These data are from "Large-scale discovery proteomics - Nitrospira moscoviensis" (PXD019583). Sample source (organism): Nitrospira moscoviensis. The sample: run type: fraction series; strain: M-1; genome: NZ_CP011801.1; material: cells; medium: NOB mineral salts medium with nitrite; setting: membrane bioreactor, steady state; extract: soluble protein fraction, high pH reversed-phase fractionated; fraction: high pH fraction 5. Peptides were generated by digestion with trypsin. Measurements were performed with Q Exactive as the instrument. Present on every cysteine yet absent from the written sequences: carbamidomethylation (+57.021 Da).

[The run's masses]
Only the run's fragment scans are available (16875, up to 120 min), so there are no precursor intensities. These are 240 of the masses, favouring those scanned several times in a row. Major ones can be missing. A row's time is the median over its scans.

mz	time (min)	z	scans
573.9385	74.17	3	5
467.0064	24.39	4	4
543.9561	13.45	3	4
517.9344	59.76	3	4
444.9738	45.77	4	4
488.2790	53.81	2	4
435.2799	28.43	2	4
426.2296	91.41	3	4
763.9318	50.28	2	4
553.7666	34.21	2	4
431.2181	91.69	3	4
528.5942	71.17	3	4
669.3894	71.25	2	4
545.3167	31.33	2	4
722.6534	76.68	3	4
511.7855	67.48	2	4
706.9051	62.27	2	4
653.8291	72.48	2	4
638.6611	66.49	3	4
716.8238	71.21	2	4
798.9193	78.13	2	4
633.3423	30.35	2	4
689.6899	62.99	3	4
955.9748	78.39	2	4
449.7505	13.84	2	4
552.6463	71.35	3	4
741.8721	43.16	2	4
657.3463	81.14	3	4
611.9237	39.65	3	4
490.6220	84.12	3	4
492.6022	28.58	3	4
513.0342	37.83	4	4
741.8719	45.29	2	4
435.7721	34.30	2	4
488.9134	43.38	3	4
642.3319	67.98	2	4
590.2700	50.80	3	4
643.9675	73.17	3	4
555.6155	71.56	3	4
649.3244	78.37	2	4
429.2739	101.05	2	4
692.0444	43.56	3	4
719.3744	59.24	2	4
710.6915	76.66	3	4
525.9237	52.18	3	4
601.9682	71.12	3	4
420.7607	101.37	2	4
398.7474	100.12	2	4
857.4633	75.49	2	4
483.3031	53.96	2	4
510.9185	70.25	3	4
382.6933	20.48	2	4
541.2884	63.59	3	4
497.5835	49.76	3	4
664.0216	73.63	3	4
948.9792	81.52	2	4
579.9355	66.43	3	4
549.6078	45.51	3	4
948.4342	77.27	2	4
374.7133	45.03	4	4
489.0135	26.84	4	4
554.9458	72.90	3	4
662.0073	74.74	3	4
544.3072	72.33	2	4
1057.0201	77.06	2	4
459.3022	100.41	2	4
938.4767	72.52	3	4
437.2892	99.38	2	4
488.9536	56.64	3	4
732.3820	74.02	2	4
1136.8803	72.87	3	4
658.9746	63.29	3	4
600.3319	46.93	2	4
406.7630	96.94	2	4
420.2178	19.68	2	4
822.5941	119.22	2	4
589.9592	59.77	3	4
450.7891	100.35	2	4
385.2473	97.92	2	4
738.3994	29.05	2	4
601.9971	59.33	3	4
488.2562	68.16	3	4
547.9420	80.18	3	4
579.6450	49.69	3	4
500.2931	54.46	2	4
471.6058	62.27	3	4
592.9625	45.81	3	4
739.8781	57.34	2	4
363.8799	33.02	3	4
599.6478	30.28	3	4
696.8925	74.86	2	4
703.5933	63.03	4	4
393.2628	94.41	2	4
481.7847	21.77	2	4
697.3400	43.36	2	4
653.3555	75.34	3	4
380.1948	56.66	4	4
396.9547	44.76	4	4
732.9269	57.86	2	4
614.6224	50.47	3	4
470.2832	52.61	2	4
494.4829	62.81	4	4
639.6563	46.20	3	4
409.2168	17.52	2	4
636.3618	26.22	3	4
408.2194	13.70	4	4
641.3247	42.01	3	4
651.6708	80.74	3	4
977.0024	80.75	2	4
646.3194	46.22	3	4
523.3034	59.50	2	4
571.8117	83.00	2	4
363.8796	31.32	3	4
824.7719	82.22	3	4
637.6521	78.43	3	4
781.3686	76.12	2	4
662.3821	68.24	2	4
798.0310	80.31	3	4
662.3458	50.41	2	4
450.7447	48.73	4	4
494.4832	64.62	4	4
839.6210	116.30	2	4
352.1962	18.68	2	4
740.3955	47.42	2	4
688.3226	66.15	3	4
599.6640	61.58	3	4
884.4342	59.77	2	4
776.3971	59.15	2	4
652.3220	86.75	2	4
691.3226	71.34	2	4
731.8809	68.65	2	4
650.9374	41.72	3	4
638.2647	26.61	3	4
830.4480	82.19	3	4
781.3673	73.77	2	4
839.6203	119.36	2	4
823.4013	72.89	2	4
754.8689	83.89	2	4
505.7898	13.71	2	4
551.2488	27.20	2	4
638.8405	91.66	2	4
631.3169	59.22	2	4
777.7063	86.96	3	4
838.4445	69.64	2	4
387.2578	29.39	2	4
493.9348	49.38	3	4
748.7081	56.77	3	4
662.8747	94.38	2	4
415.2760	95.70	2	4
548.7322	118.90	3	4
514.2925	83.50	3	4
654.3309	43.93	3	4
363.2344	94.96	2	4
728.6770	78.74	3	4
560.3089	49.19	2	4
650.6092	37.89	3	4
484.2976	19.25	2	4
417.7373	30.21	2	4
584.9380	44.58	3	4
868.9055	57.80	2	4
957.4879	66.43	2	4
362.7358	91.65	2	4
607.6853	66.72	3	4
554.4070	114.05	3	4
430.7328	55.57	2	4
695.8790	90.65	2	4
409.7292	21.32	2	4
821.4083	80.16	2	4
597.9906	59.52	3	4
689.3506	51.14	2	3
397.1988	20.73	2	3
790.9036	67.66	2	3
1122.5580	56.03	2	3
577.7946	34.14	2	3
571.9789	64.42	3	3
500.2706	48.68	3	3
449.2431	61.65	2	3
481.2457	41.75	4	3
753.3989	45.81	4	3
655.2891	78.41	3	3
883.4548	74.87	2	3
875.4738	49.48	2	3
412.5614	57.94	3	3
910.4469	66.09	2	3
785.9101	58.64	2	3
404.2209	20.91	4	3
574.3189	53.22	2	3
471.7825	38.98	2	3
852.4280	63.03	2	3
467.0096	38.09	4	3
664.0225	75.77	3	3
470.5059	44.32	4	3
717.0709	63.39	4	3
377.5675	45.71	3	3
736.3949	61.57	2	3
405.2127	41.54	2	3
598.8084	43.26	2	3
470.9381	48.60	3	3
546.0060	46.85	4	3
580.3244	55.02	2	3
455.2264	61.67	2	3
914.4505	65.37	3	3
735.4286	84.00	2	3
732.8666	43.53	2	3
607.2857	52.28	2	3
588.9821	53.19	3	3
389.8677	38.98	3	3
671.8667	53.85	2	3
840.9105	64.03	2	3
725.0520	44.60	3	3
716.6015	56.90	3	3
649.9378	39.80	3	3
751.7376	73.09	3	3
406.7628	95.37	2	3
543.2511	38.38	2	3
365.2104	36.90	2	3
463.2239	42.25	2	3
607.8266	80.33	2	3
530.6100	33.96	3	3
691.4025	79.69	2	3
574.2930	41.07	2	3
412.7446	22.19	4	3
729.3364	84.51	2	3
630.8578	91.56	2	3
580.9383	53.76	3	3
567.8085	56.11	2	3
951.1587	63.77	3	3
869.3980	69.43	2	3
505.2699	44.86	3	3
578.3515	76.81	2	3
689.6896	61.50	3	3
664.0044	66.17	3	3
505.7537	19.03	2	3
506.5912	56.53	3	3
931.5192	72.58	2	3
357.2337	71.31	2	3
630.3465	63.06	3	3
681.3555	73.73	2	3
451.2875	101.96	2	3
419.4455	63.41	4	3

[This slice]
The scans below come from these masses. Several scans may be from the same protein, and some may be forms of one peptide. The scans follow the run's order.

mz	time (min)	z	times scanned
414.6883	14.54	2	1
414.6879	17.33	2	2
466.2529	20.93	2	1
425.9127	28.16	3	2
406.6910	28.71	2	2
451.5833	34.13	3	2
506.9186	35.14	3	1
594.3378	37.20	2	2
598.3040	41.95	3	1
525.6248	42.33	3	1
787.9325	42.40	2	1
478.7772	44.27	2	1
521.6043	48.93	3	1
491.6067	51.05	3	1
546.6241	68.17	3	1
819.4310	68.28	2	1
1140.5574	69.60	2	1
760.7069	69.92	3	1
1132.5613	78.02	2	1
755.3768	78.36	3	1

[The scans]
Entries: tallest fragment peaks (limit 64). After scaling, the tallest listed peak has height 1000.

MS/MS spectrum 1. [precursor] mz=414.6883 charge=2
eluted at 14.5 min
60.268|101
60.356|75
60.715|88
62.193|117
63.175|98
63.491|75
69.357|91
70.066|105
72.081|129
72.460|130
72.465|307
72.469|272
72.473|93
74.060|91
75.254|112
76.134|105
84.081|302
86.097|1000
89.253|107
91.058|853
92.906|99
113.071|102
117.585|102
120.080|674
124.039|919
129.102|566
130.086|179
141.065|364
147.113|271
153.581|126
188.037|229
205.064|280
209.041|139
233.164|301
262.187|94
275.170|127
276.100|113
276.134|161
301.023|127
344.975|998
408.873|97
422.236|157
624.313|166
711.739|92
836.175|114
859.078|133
Putative peptide: GM(ox)AMFQK (confidence 99%)
Protein: Iron-sulfur cluster carrier protein (mrp, A0A0K2GD16)
Interpreted peaks:
84.081  imm. K-NH3
120.080  imm. F
129.102  y1-H2O
130.086  y1-NH3
141.065  b2-CH4SO
147.113  y1
205.064  b2
275.170  y2
276.100  b3
422.236  y3
624.313  y5

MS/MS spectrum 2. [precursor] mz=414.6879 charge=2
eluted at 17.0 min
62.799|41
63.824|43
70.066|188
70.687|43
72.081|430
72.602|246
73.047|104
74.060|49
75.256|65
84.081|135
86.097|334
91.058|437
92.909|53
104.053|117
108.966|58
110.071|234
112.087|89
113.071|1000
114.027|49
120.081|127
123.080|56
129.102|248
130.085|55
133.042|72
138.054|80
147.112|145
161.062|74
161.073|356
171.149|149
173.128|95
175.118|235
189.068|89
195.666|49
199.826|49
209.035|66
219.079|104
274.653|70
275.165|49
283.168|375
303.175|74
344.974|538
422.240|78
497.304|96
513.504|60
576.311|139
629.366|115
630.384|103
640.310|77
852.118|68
Putative peptide: GMAM(ox)FQK (confidence 90%)
Protein: Iron-sulfur cluster carrier protein (mrp, A0A0K2GD16)
Interpreted peaks:
84.081  imm. K-NH3
104.053  imm. M
120.081  imm. F
129.102  y1-H2O
130.085  y1-NH3
147.112  y1
161.073  a2
189.068  b2
422.240  y3
576.311  y5-CH4SO
640.310  y5

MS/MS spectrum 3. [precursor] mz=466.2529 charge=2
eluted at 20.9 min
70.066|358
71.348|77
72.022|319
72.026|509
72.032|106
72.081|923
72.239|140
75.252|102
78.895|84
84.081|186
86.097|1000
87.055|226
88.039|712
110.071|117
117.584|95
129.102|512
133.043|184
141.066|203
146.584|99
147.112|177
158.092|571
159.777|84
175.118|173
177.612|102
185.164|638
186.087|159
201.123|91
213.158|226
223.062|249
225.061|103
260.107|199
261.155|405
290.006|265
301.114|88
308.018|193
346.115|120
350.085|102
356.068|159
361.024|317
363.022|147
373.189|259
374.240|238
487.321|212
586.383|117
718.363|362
Putative peptide: NACVLINK (confidence 99%)
Protein: Large ribosomal subunit protein uL14 (rplN, A0A0K2G9V3)
Interpreted peaks:
72.081  imm. V
84.081  imm. K-NH3
86.097  imm. L/I
87.055  a1
129.102  y1-H2O
133.043  imm. C(cam)
147.112  y1
158.092  a2
186.087  b2
261.155  y2
346.115  b3
373.189  internal-CVL
374.240  y3
487.321  y4
586.383  y5

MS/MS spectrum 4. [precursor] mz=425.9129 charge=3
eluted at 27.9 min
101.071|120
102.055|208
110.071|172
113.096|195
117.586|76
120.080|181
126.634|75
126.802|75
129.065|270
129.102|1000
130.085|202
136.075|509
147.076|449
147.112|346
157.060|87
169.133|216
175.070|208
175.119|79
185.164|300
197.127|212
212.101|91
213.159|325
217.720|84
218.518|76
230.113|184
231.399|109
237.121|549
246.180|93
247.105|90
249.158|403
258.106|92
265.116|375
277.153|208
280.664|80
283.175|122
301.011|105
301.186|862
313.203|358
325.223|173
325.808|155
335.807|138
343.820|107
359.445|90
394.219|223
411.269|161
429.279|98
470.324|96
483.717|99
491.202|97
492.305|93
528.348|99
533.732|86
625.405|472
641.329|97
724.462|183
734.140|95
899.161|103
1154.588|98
Putative peptide: SSTYIVPVKPGK (confidence 99%)
Protein: Uncharacterized protein (NITMOv2_2386, A0A0K2GCW2)
Interpreted peaks:
129.102  y1-H2O
130.085  y1-NH3
136.075  imm. Y
147.076  a2
147.112  y1
157.060  b2-H2O
175.070  b2
258.106  b3-H2O
283.175  y3-H2O
301.186  y3
313.203  y6^2
325.223  internal-PVK
411.269  y4-H2O
429.279  y4
528.348  y5
625.405  y6
724.462  y7

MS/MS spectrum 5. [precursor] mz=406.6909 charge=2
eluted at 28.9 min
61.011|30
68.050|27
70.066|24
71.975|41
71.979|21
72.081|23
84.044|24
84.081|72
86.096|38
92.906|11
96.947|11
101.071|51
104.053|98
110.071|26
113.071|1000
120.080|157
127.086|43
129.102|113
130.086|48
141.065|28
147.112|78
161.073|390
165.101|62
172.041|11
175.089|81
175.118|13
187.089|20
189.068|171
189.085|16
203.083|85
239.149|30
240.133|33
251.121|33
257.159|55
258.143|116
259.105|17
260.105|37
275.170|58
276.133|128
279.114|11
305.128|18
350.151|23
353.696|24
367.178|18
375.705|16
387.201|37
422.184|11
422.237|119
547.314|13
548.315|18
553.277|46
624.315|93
Compared with scan 2, the neutral mass is about 15.99 Da lighter. The peaks in common include that scan's b2, y1 and y3. Moved by the same mass: that scan's y5 to 624.315.
Putative peptide: GMAMFQK (confidence 99%)
Protein: Iron-sulfur cluster carrier protein (mrp, A0A0K2GD16)
Interpreted peaks:
84.044  imm. Q-NH3
84.081  imm. K-NH3
101.071  imm. Q
104.053  imm. M
120.080  imm. F
129.102  y1-H2O
130.086  y1-NH3
147.112  y1
161.073  a2
189.068  b2
257.159  y2-H2O
258.143  y2-NH3
260.105  b3
275.170  y2
350.151  internal-AMF
422.237  y3
553.277  y4
624.315  y5

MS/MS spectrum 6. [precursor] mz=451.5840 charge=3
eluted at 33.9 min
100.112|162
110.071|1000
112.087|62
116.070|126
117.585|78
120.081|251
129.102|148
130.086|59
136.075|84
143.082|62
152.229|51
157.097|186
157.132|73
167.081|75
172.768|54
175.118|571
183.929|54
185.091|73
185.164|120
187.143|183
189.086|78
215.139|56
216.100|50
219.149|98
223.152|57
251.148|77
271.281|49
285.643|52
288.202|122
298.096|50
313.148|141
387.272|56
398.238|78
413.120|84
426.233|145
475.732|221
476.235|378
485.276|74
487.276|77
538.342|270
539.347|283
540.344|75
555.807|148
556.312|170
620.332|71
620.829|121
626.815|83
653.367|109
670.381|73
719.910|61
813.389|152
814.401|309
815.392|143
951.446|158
Putative peptide: IEHRFPGELVR (confidence 99%)
Protein: Polymerase nucleotidyl transferase domain-containing protein (NITMOv2_0578, A0A0K2G834)
Interpreted peaks:
110.071  imm. H
112.087  imm. R-NH3
120.081  imm. F
175.118  y1
215.139  a2
387.272  y3
487.276  y8^2
555.807  y9^2
556.312  y5-NH3
620.332  y10^2
653.367  y6-NH3
670.381  y6

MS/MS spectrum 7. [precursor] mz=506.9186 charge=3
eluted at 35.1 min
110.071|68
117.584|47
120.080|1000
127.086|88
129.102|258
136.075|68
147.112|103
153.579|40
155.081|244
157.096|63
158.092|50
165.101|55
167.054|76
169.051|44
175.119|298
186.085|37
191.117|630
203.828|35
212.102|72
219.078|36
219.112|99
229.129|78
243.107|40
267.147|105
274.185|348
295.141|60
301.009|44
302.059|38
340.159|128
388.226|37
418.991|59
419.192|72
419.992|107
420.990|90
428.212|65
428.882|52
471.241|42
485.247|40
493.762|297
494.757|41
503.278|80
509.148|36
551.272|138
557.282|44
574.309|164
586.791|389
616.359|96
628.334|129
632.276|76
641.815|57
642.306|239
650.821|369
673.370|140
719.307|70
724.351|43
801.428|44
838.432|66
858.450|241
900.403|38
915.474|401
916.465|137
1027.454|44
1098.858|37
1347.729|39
Putative peptide: AFQADMARPQEVR (confidence 99%)
Protein: Putative oxidoreductase (NITMOv2_0018, A0A0K2G7A5)
Interpreted peaks:
120.080  imm. F
158.092  y1-NH3
175.119  y1
191.117  a2
219.112  b2
274.185  y2
485.247  y8-NH3^2
493.762  y8^2
551.272  y9^2
586.791  y10^2
628.334  y5
641.815  y11-H2O^2
642.306  y11-NH3^2
650.821  y11^2
724.351  y12^2
838.432  y7-NH3

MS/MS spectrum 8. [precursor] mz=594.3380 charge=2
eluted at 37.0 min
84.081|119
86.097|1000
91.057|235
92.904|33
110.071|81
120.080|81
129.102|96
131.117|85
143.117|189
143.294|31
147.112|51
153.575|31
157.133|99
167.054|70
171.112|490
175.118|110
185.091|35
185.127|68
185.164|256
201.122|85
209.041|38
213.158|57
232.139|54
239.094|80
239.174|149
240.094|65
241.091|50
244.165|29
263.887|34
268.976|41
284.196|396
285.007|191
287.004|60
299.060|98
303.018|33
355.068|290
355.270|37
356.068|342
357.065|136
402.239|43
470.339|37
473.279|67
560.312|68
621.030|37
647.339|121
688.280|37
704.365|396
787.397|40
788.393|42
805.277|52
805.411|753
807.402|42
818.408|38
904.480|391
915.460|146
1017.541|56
Putative peptide: VAIVTGSSAGIGR (confidence 99%)
Protein: Putative oxidoreductase (NITMOv2_0018, A0A0K2G7A5)
Interpreted peaks:
86.097  imm. L/I
143.117  a2
157.133  internal-AI-CO
171.112  b2
175.118  y1
185.127  internal-AI
185.164  internal-IV-CO
201.122  internal-VT
213.158  internal-IV
232.139  y2
284.196  b3
402.239  y4
473.279  y5
560.312  y6
647.339  y7
704.365  y8
787.397  y9-H2O
805.411  y9
904.480  y10

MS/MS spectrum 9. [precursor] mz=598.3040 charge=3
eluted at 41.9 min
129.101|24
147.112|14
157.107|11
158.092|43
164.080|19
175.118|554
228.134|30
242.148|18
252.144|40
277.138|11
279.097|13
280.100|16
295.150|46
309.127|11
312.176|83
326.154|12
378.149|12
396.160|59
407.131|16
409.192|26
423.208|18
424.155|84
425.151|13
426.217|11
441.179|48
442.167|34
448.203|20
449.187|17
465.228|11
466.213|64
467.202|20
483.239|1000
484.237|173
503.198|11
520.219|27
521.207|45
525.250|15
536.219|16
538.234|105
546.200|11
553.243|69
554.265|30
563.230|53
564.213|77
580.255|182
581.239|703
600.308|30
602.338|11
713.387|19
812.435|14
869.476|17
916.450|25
Putative peptide: KPGATGDHLAQDIWQR (confidence 90%)
Protein: 6-carboxy-5,6,7,8-tetrahydropterin synthase (NITMOv2_4338, A0A0K2GIL9)
Interpreted peaks:
157.107  y1-H2O
158.092  y1-NH3
175.118  y1
228.134  b5^2
602.338  y4
916.450  y7

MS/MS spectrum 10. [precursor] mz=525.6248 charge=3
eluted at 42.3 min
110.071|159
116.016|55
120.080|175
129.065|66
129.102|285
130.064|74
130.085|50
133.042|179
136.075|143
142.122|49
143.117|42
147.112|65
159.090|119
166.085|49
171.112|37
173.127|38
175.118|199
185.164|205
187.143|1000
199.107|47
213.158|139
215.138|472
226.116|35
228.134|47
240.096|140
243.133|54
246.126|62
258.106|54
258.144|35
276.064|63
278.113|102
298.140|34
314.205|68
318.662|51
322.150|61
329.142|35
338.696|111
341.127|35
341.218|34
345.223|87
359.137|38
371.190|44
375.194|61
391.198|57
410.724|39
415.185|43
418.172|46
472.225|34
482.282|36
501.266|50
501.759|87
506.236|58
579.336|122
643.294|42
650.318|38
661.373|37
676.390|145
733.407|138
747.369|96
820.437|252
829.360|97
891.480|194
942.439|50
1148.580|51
Putative peptide: TIVLEQASGPPHGLR (confidence 99%)
Protein: Putative 2-octaprenyl-3-methyl-6-methoxy-1, 4-benzoquinol hydroxylase (NITMOv2_2393, A0A0K2GCY0)
Interpreted peaks:
110.071  imm. H
143.117  internal-GL-CO
171.112  internal-GL
175.118  y1
185.164  internal-IV-CO
187.143  a2
213.158  internal-IV
215.138  b2
240.096  internal-EQ-H2O
243.133  internal-LE
258.106  internal-EQ
314.205  b3
329.142  internal-EQA
338.696  y6^2
345.223  y3
371.190  internal-LEQ
410.724  y8^2
482.282  y4
501.266  y10-H2O^2
501.759  y10-NH3^2
579.336  y5
676.390  y6
733.407  y7
820.437  y8
891.480  y9
1148.580  y11

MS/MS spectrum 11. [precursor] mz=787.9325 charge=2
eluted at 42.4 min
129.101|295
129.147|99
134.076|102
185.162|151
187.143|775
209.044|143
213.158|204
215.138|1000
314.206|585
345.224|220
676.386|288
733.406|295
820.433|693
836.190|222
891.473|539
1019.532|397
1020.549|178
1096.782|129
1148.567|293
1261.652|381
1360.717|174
The same neutral mass as scan 10, in a different charge state and at about the same time. Recurring here: scan 10's b2, b3, y3, y6, y7, y8, y9 and y11.
Putative peptide: TIVLEQASGPPHGLR (confidence 99%)
Protein: Putative 2-octaprenyl-3-methyl-6-methoxy-1, 4-benzoquinol hydroxylase (NITMOv2_2393, A0A0K2GCY0)
Interpreted peaks:
185.162  internal-IV-CO
187.143  a2
213.158  internal-IV
215.138  b2
314.206  b3
345.224  y3
676.386  y6
733.406  y7
820.433  y8
891.473  y9
1019.532  y10
1148.567  y11
1261.652  y12
1360.717  y13

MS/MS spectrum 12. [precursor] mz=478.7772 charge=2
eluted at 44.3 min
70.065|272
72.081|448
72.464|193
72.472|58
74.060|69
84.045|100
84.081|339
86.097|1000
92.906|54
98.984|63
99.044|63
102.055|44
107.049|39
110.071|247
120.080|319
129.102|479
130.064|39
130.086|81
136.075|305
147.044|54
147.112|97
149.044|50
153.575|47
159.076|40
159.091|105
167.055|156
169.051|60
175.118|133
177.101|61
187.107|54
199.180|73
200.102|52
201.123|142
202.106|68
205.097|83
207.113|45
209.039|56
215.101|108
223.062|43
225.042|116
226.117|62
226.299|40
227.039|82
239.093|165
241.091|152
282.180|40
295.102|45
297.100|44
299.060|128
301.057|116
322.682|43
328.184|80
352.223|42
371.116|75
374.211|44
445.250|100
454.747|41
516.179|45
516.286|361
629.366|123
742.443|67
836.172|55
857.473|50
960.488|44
Putative peptide: VDLLAAAQR (confidence 99%)
Protein: Chaperone protein DnaJ (dnaJ, A0A0K2GHP4)
Interpreted peaks:
72.081  imm. V
84.045  imm. Q-NH3
86.097  imm. L/I
175.118  y1
187.107  a2
215.101  b2
328.184  b3
374.211  y3
445.250  y4
516.286  y5
629.366  y6
742.443  y7
857.473  y8

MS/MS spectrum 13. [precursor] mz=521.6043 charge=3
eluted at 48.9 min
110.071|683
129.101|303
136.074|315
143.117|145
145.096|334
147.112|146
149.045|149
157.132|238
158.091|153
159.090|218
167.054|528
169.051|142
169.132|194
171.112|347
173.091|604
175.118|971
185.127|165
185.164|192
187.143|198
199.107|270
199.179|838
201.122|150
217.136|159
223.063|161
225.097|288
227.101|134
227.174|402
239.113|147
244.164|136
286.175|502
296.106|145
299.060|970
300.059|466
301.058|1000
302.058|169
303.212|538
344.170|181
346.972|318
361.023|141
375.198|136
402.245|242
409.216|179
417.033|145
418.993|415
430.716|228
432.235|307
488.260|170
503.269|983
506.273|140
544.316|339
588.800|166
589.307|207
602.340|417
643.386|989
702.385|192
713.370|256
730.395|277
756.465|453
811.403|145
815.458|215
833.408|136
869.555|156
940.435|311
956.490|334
Putative peptide: TPGIHTPEQVAAWR (confidence 99%)
Protein: N-ethylmaleimide reductase (nemA, A0A0K2G676)
Interpreted peaks:
110.071  imm. H
158.091  y1-NH3
159.090  imm. W
171.112  a2
175.118  y1
199.107  b2
344.170  y2-NH3
409.216  internal-GIHT
432.235  y3
488.260  b5-H2O
503.269  y4
506.273  b5
588.800  y10-H2O^2
589.307  b6-H2O
602.340  y5
713.370  y6-NH3
730.395  y6
833.408  b8
956.490  y8

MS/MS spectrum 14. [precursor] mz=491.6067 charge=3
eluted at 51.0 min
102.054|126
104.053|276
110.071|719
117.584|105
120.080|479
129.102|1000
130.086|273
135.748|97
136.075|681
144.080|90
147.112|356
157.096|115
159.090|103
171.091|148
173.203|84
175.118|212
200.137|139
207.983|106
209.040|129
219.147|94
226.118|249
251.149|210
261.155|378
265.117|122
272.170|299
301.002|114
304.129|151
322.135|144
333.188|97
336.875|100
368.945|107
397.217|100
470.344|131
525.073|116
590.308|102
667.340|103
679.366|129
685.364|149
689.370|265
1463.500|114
Putative peptide: VGTYLHLVTEVNK (confidence 80%); or other (confidence 20%)
Protein: N-ethylmaleimide reductase (nemA, A0A0K2G676), if the peptide is right
Interpreted peaks:
102.054  imm. E
110.071  imm. H
129.102  a2
130.086  y1-NH3
136.075  imm. Y
147.112  y1
157.096  b2
251.149  internal-LH
261.155  y2
265.117  internal-TY
304.129  internal-GTY-H2O
322.135  internal-GTY
590.308  y5
689.370  y6

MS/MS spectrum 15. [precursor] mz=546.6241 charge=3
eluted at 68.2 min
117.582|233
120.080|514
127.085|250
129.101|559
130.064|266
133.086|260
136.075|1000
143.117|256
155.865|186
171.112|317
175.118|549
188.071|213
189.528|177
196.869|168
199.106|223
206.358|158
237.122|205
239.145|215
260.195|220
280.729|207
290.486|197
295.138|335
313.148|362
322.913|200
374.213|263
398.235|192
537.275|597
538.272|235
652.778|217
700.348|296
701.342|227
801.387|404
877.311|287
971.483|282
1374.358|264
Putative peptide: AGLPSQLAVTYYAQR (confidence 90%)
Protein: N-ethylmaleimide reductase (nemA, A0A0K2G676)
Interpreted peaks:
136.075  imm. Y
175.118  y1
295.138  internal-PSQ-H2O
313.148  internal-PSQ
374.213  y3
537.275  y4
700.348  y5
801.387  y6
971.483  y8

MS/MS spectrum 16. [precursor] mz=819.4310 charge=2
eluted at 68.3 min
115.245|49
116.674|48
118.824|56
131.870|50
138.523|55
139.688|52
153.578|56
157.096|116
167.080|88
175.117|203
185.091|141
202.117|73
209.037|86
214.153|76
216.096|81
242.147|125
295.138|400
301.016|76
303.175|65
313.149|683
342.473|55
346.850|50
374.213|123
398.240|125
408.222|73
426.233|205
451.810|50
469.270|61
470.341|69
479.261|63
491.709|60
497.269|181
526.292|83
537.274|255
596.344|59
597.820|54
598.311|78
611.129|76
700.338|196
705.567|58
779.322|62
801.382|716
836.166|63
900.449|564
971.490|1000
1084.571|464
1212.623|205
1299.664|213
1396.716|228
The same neutral mass as scan 15, at another charge and at about the same time. The peaks in common include that scan's y1, y3, y4, y5, y6 and y8.
Putative peptide: AGLPSQLAVTYYAQR (confidence 99%)
Protein: N-ethylmaleimide reductase (nemA, A0A0K2G676)
Interpreted peaks:
157.096  internal-PS-CO
167.080  internal-PS-H2O
175.117  y1
185.091  internal-PS
214.153  a3
216.096  internal-SQ
242.147  b3
295.138  internal-PSQ-H2O
303.175  y2
313.149  internal-PSQ
374.213  y3
398.240  a5
408.222  b5-H2O
426.233  b5
497.269  internal-PSQLA
537.274  y4
597.820  y10-H2O^2
598.311  y10-NH3^2
700.338  y5
801.382  y6
900.449  y7
971.490  y8
1084.571  y9
1212.623  y10
1299.664  y11
1396.716  y12

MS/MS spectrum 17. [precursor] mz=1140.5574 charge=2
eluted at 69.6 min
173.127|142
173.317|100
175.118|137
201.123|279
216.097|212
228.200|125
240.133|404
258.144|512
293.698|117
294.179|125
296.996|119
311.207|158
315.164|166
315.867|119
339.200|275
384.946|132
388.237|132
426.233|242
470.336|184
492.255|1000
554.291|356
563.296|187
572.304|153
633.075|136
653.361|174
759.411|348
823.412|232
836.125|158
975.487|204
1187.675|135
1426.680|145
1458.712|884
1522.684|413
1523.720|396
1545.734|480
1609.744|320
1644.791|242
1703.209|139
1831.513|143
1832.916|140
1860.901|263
Putative peptide: GVTVNTVSPGLTDTDM(ox)LAPGYR (confidence 90%)
Protein: Putative oxidoreductase (NITMOv2_0018, A0A0K2G7A5)
Interpreted peaks:
175.118  y1
240.133  b3-H2O
258.144  b3
315.164  internal-TVN
339.200  b4-H2O
492.255  y4
554.291  b6-H2O
563.296  y5
572.304  b6
653.361  b7-H2O
759.411  y7-CH4SO
823.412  y7
975.487  y9-CH4SO
1458.712  y14-CH4SO
1609.744  y15

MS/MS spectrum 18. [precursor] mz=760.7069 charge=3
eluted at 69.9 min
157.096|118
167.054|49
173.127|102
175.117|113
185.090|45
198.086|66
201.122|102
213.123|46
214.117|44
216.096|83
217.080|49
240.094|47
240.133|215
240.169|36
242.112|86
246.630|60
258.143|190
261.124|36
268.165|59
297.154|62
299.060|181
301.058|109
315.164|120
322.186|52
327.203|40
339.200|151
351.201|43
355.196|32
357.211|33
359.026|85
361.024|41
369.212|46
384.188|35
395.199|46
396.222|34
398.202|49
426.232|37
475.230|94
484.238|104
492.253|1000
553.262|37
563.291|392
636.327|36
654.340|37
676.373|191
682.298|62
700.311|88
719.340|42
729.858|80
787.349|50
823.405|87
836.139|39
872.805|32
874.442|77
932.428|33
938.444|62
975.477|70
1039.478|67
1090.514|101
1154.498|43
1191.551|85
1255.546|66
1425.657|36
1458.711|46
The same neutral mass as scan 17, in a different charge state and at about the same time. Recurring here: that scan's b3, y1, y4, y5 and y7.
Putative peptide: GVTVNTVSPGLTDTDM(ox)LAPGYR (confidence 99%)
Protein: Putative oxidoreductase (NITMOv2_0018, A0A0K2G7A5)
Interpreted peaks:
157.096  b2
173.127  internal-VT-CO
175.117  y1
185.090  internal-SP
198.086  internal-NT-H2O
201.122  internal-VT
214.117  internal-VN
216.096  internal-NT
217.080  internal-TD
240.133  b3-H2O
242.112  internal-SPG
246.630  y4^2
258.143  b3
261.124  internal-M(ox)L
268.165  internal-PGL
297.154  internal-TVN-H2O
315.164  internal-TVN
339.200  b4-H2O
355.196  internal-SPGL
357.211  b4
369.212  internal-PGLT
395.199  y3
475.230  y4-NH3
484.238  internal-PGLTD
492.253  y4
563.291  y5
654.340  b7-NH3
676.373  y6
823.405  y7
938.444  y8
975.477  y9-CH4SO
1039.478  y9
1090.514  y10-CH4SO
1154.498  y10
1191.551  y11-CH4SO
1255.546  y11
1425.657  y13
1458.711  y14-CH4SO

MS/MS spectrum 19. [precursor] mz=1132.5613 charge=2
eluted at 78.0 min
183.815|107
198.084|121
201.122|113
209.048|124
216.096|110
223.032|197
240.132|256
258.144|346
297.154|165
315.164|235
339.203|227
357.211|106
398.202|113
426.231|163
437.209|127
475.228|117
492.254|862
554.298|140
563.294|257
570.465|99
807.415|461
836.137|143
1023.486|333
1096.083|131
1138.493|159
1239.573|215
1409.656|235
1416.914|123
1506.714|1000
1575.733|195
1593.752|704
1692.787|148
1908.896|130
Compared with scan 18, the neutral mass is about 15.99 Da lighter. Shared peaks include that scan's b3, b4, y4 and y5. Moved by the same mass: scan 18's y7 to 807.415, y9 to 1023.486, y11 to 1239.573, y13 to 1409.656.
Putative peptide: GVTVNTVSPGLTDTDMLAPGYR (confidence 90%)
Protein: Putative oxidoreductase (NITMOv2_0018, A0A0K2G7A5)
Interpreted peaks:
198.084  internal-NT-H2O
201.122  internal-VT
216.096  internal-NT
240.132  b3-H2O
258.144  b3
297.154  internal-TVN-H2O
315.164  internal-TVN
339.203  b4-H2O
357.211  b4
475.228  y4-NH3
492.254  y4
563.294  y5
807.415  y7
1023.486  y9
1239.573  y11
1409.656  y13
1506.714  y14
1575.733  y15-H2O
1593.752  y15

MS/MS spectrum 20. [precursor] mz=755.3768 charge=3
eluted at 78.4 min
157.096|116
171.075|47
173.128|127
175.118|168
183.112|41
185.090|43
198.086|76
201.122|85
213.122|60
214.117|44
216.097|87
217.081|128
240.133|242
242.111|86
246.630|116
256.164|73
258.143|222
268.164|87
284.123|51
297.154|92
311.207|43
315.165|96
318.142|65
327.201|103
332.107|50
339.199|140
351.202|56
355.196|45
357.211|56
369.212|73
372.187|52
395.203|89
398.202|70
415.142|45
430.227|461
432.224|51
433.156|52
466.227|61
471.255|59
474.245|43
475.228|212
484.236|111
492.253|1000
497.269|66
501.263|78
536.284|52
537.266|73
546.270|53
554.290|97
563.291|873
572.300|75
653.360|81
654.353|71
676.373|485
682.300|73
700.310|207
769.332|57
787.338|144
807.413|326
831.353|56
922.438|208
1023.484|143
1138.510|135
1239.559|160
Same neutral mass as scan 19, at another charge and at about the same time. The peaks in common include scan 19's b3, b4, y4, y5, y7, y9 and y11.
Putative peptide: GVTVNTVSPGLTDTDMLAPGYR (confidence 99%)
Protein: Putative oxidoreductase (NITMOv2_0018, A0A0K2G7A5)
Interpreted peaks:
157.096  b2
173.128  internal-VT-CO
175.118  y1
183.112  internal-VT-H2O
185.090  internal-SP
198.086  internal-NT-H2O
201.122  internal-VT
214.117  internal-VN
216.097  internal-NT
217.081  internal-TD
240.133  b3-H2O
242.111  internal-SPG
246.630  y4^2
258.143  b3
268.164  internal-PGL
297.154  internal-TVN-H2O
315.165  internal-TVN
318.142  internal-PGY
332.107  internal-DTD
339.199  b4-H2O
355.196  internal-SPGL
357.211  b4
369.212  internal-PGLT
395.203  y3
433.156  internal-TDTD
471.255  b5
474.245  y4-H2O
475.228  y4-NH3
484.236  internal-PGLTD
492.253  y4
554.290  b6-H2O
563.291  y5
572.300  b6
653.360  b7-H2O
676.373  y6
807.413  y7
922.438  y8
1023.484  y9
1138.510  y10
1239.559  y11

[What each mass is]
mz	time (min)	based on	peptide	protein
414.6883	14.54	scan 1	GM(ox)AMFQK	mrp
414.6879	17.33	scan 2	GMAM(ox)FQK	mrp
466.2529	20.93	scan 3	NACVLINK	rplN
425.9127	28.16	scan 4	SSTYIVPVKPGK	Uncharacterized protein (A0A0K2GCW2)
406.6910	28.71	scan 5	GMAMFQK	mrp
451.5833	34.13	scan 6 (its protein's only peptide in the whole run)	IEHRFPGELVR	Polymerase nucleotidyl transferase domain-containing protein (A0A0K2G834) (rests on one peptide)
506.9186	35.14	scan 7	AFQADMARPQEVR	Putative oxidoreductase (A0A0K2G7A5)
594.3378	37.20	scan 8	VAIVTGSSAGIGR	Putative oxidoreductase (A0A0K2G7A5)
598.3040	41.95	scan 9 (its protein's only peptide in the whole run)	KPGATGDHLAQDIWQR	6-carboxy-5,6,7,8-tetrahydropterin synthase (A0A0K2GIL9) (rests on one peptide)
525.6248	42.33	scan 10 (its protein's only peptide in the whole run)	TIVLEQASGPPHGLR	Putative 2-octaprenyl-3-methyl-6-methoxy-1, 4-benzoquinol hydroxylase (A0A0K2GCY0) (rests on one peptide)
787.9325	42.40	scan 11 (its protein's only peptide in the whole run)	TIVLEQASGPPHGLR	Putative 2-octaprenyl-3-methyl-6-methoxy-1, 4-benzoquinol hydroxylase (A0A0K2GCY0) (rests on one peptide)
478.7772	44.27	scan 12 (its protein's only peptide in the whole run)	VDLLAAAQR	dnaJ (rests on one peptide)
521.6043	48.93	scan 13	TPGIHTPEQVAAWR	nemA
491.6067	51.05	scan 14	VGTYLHLVTEVNK (uncertain)	nemA, if the peptide is right
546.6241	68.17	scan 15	AGLPSQLAVTYYAQR	nemA
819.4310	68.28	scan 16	AGLPSQLAVTYYAQR	nemA
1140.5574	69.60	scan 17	GVTVNTVSPGLTDTDM(ox)LAPGYR	Putative oxidoreductase (A0A0K2G7A5)
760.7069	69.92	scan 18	GVTVNTVSPGLTDTDM(ox)LAPGYR	Putative oxidoreductase (A0A0K2G7A5)
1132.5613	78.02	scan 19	GVTVNTVSPGLTDTDMLAPGYR	Putative oxidoreductase (A0A0K2G7A5)
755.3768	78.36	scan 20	GVTVNTVSPGLTDTDMLAPGYR	Putative oxidoreductase (A0A0K2G7A5)

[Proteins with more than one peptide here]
- Scans 7, 8, 17, 18, 19 and 20: 3 peptides of Putative oxidoreductase (NITMOv2_0018, A0A0K2G7A5). These scans cover residues 8-20, 60-72 and 176-197 of its 243 residues.
- Scans 13, 15 and 16: 2 peptides of N-ethylmaleimide reductase (nemA, A0A0K2G676). These scans cover residues 34-48 and 71-84 of its 363 residues. Scan 14 may belong here too.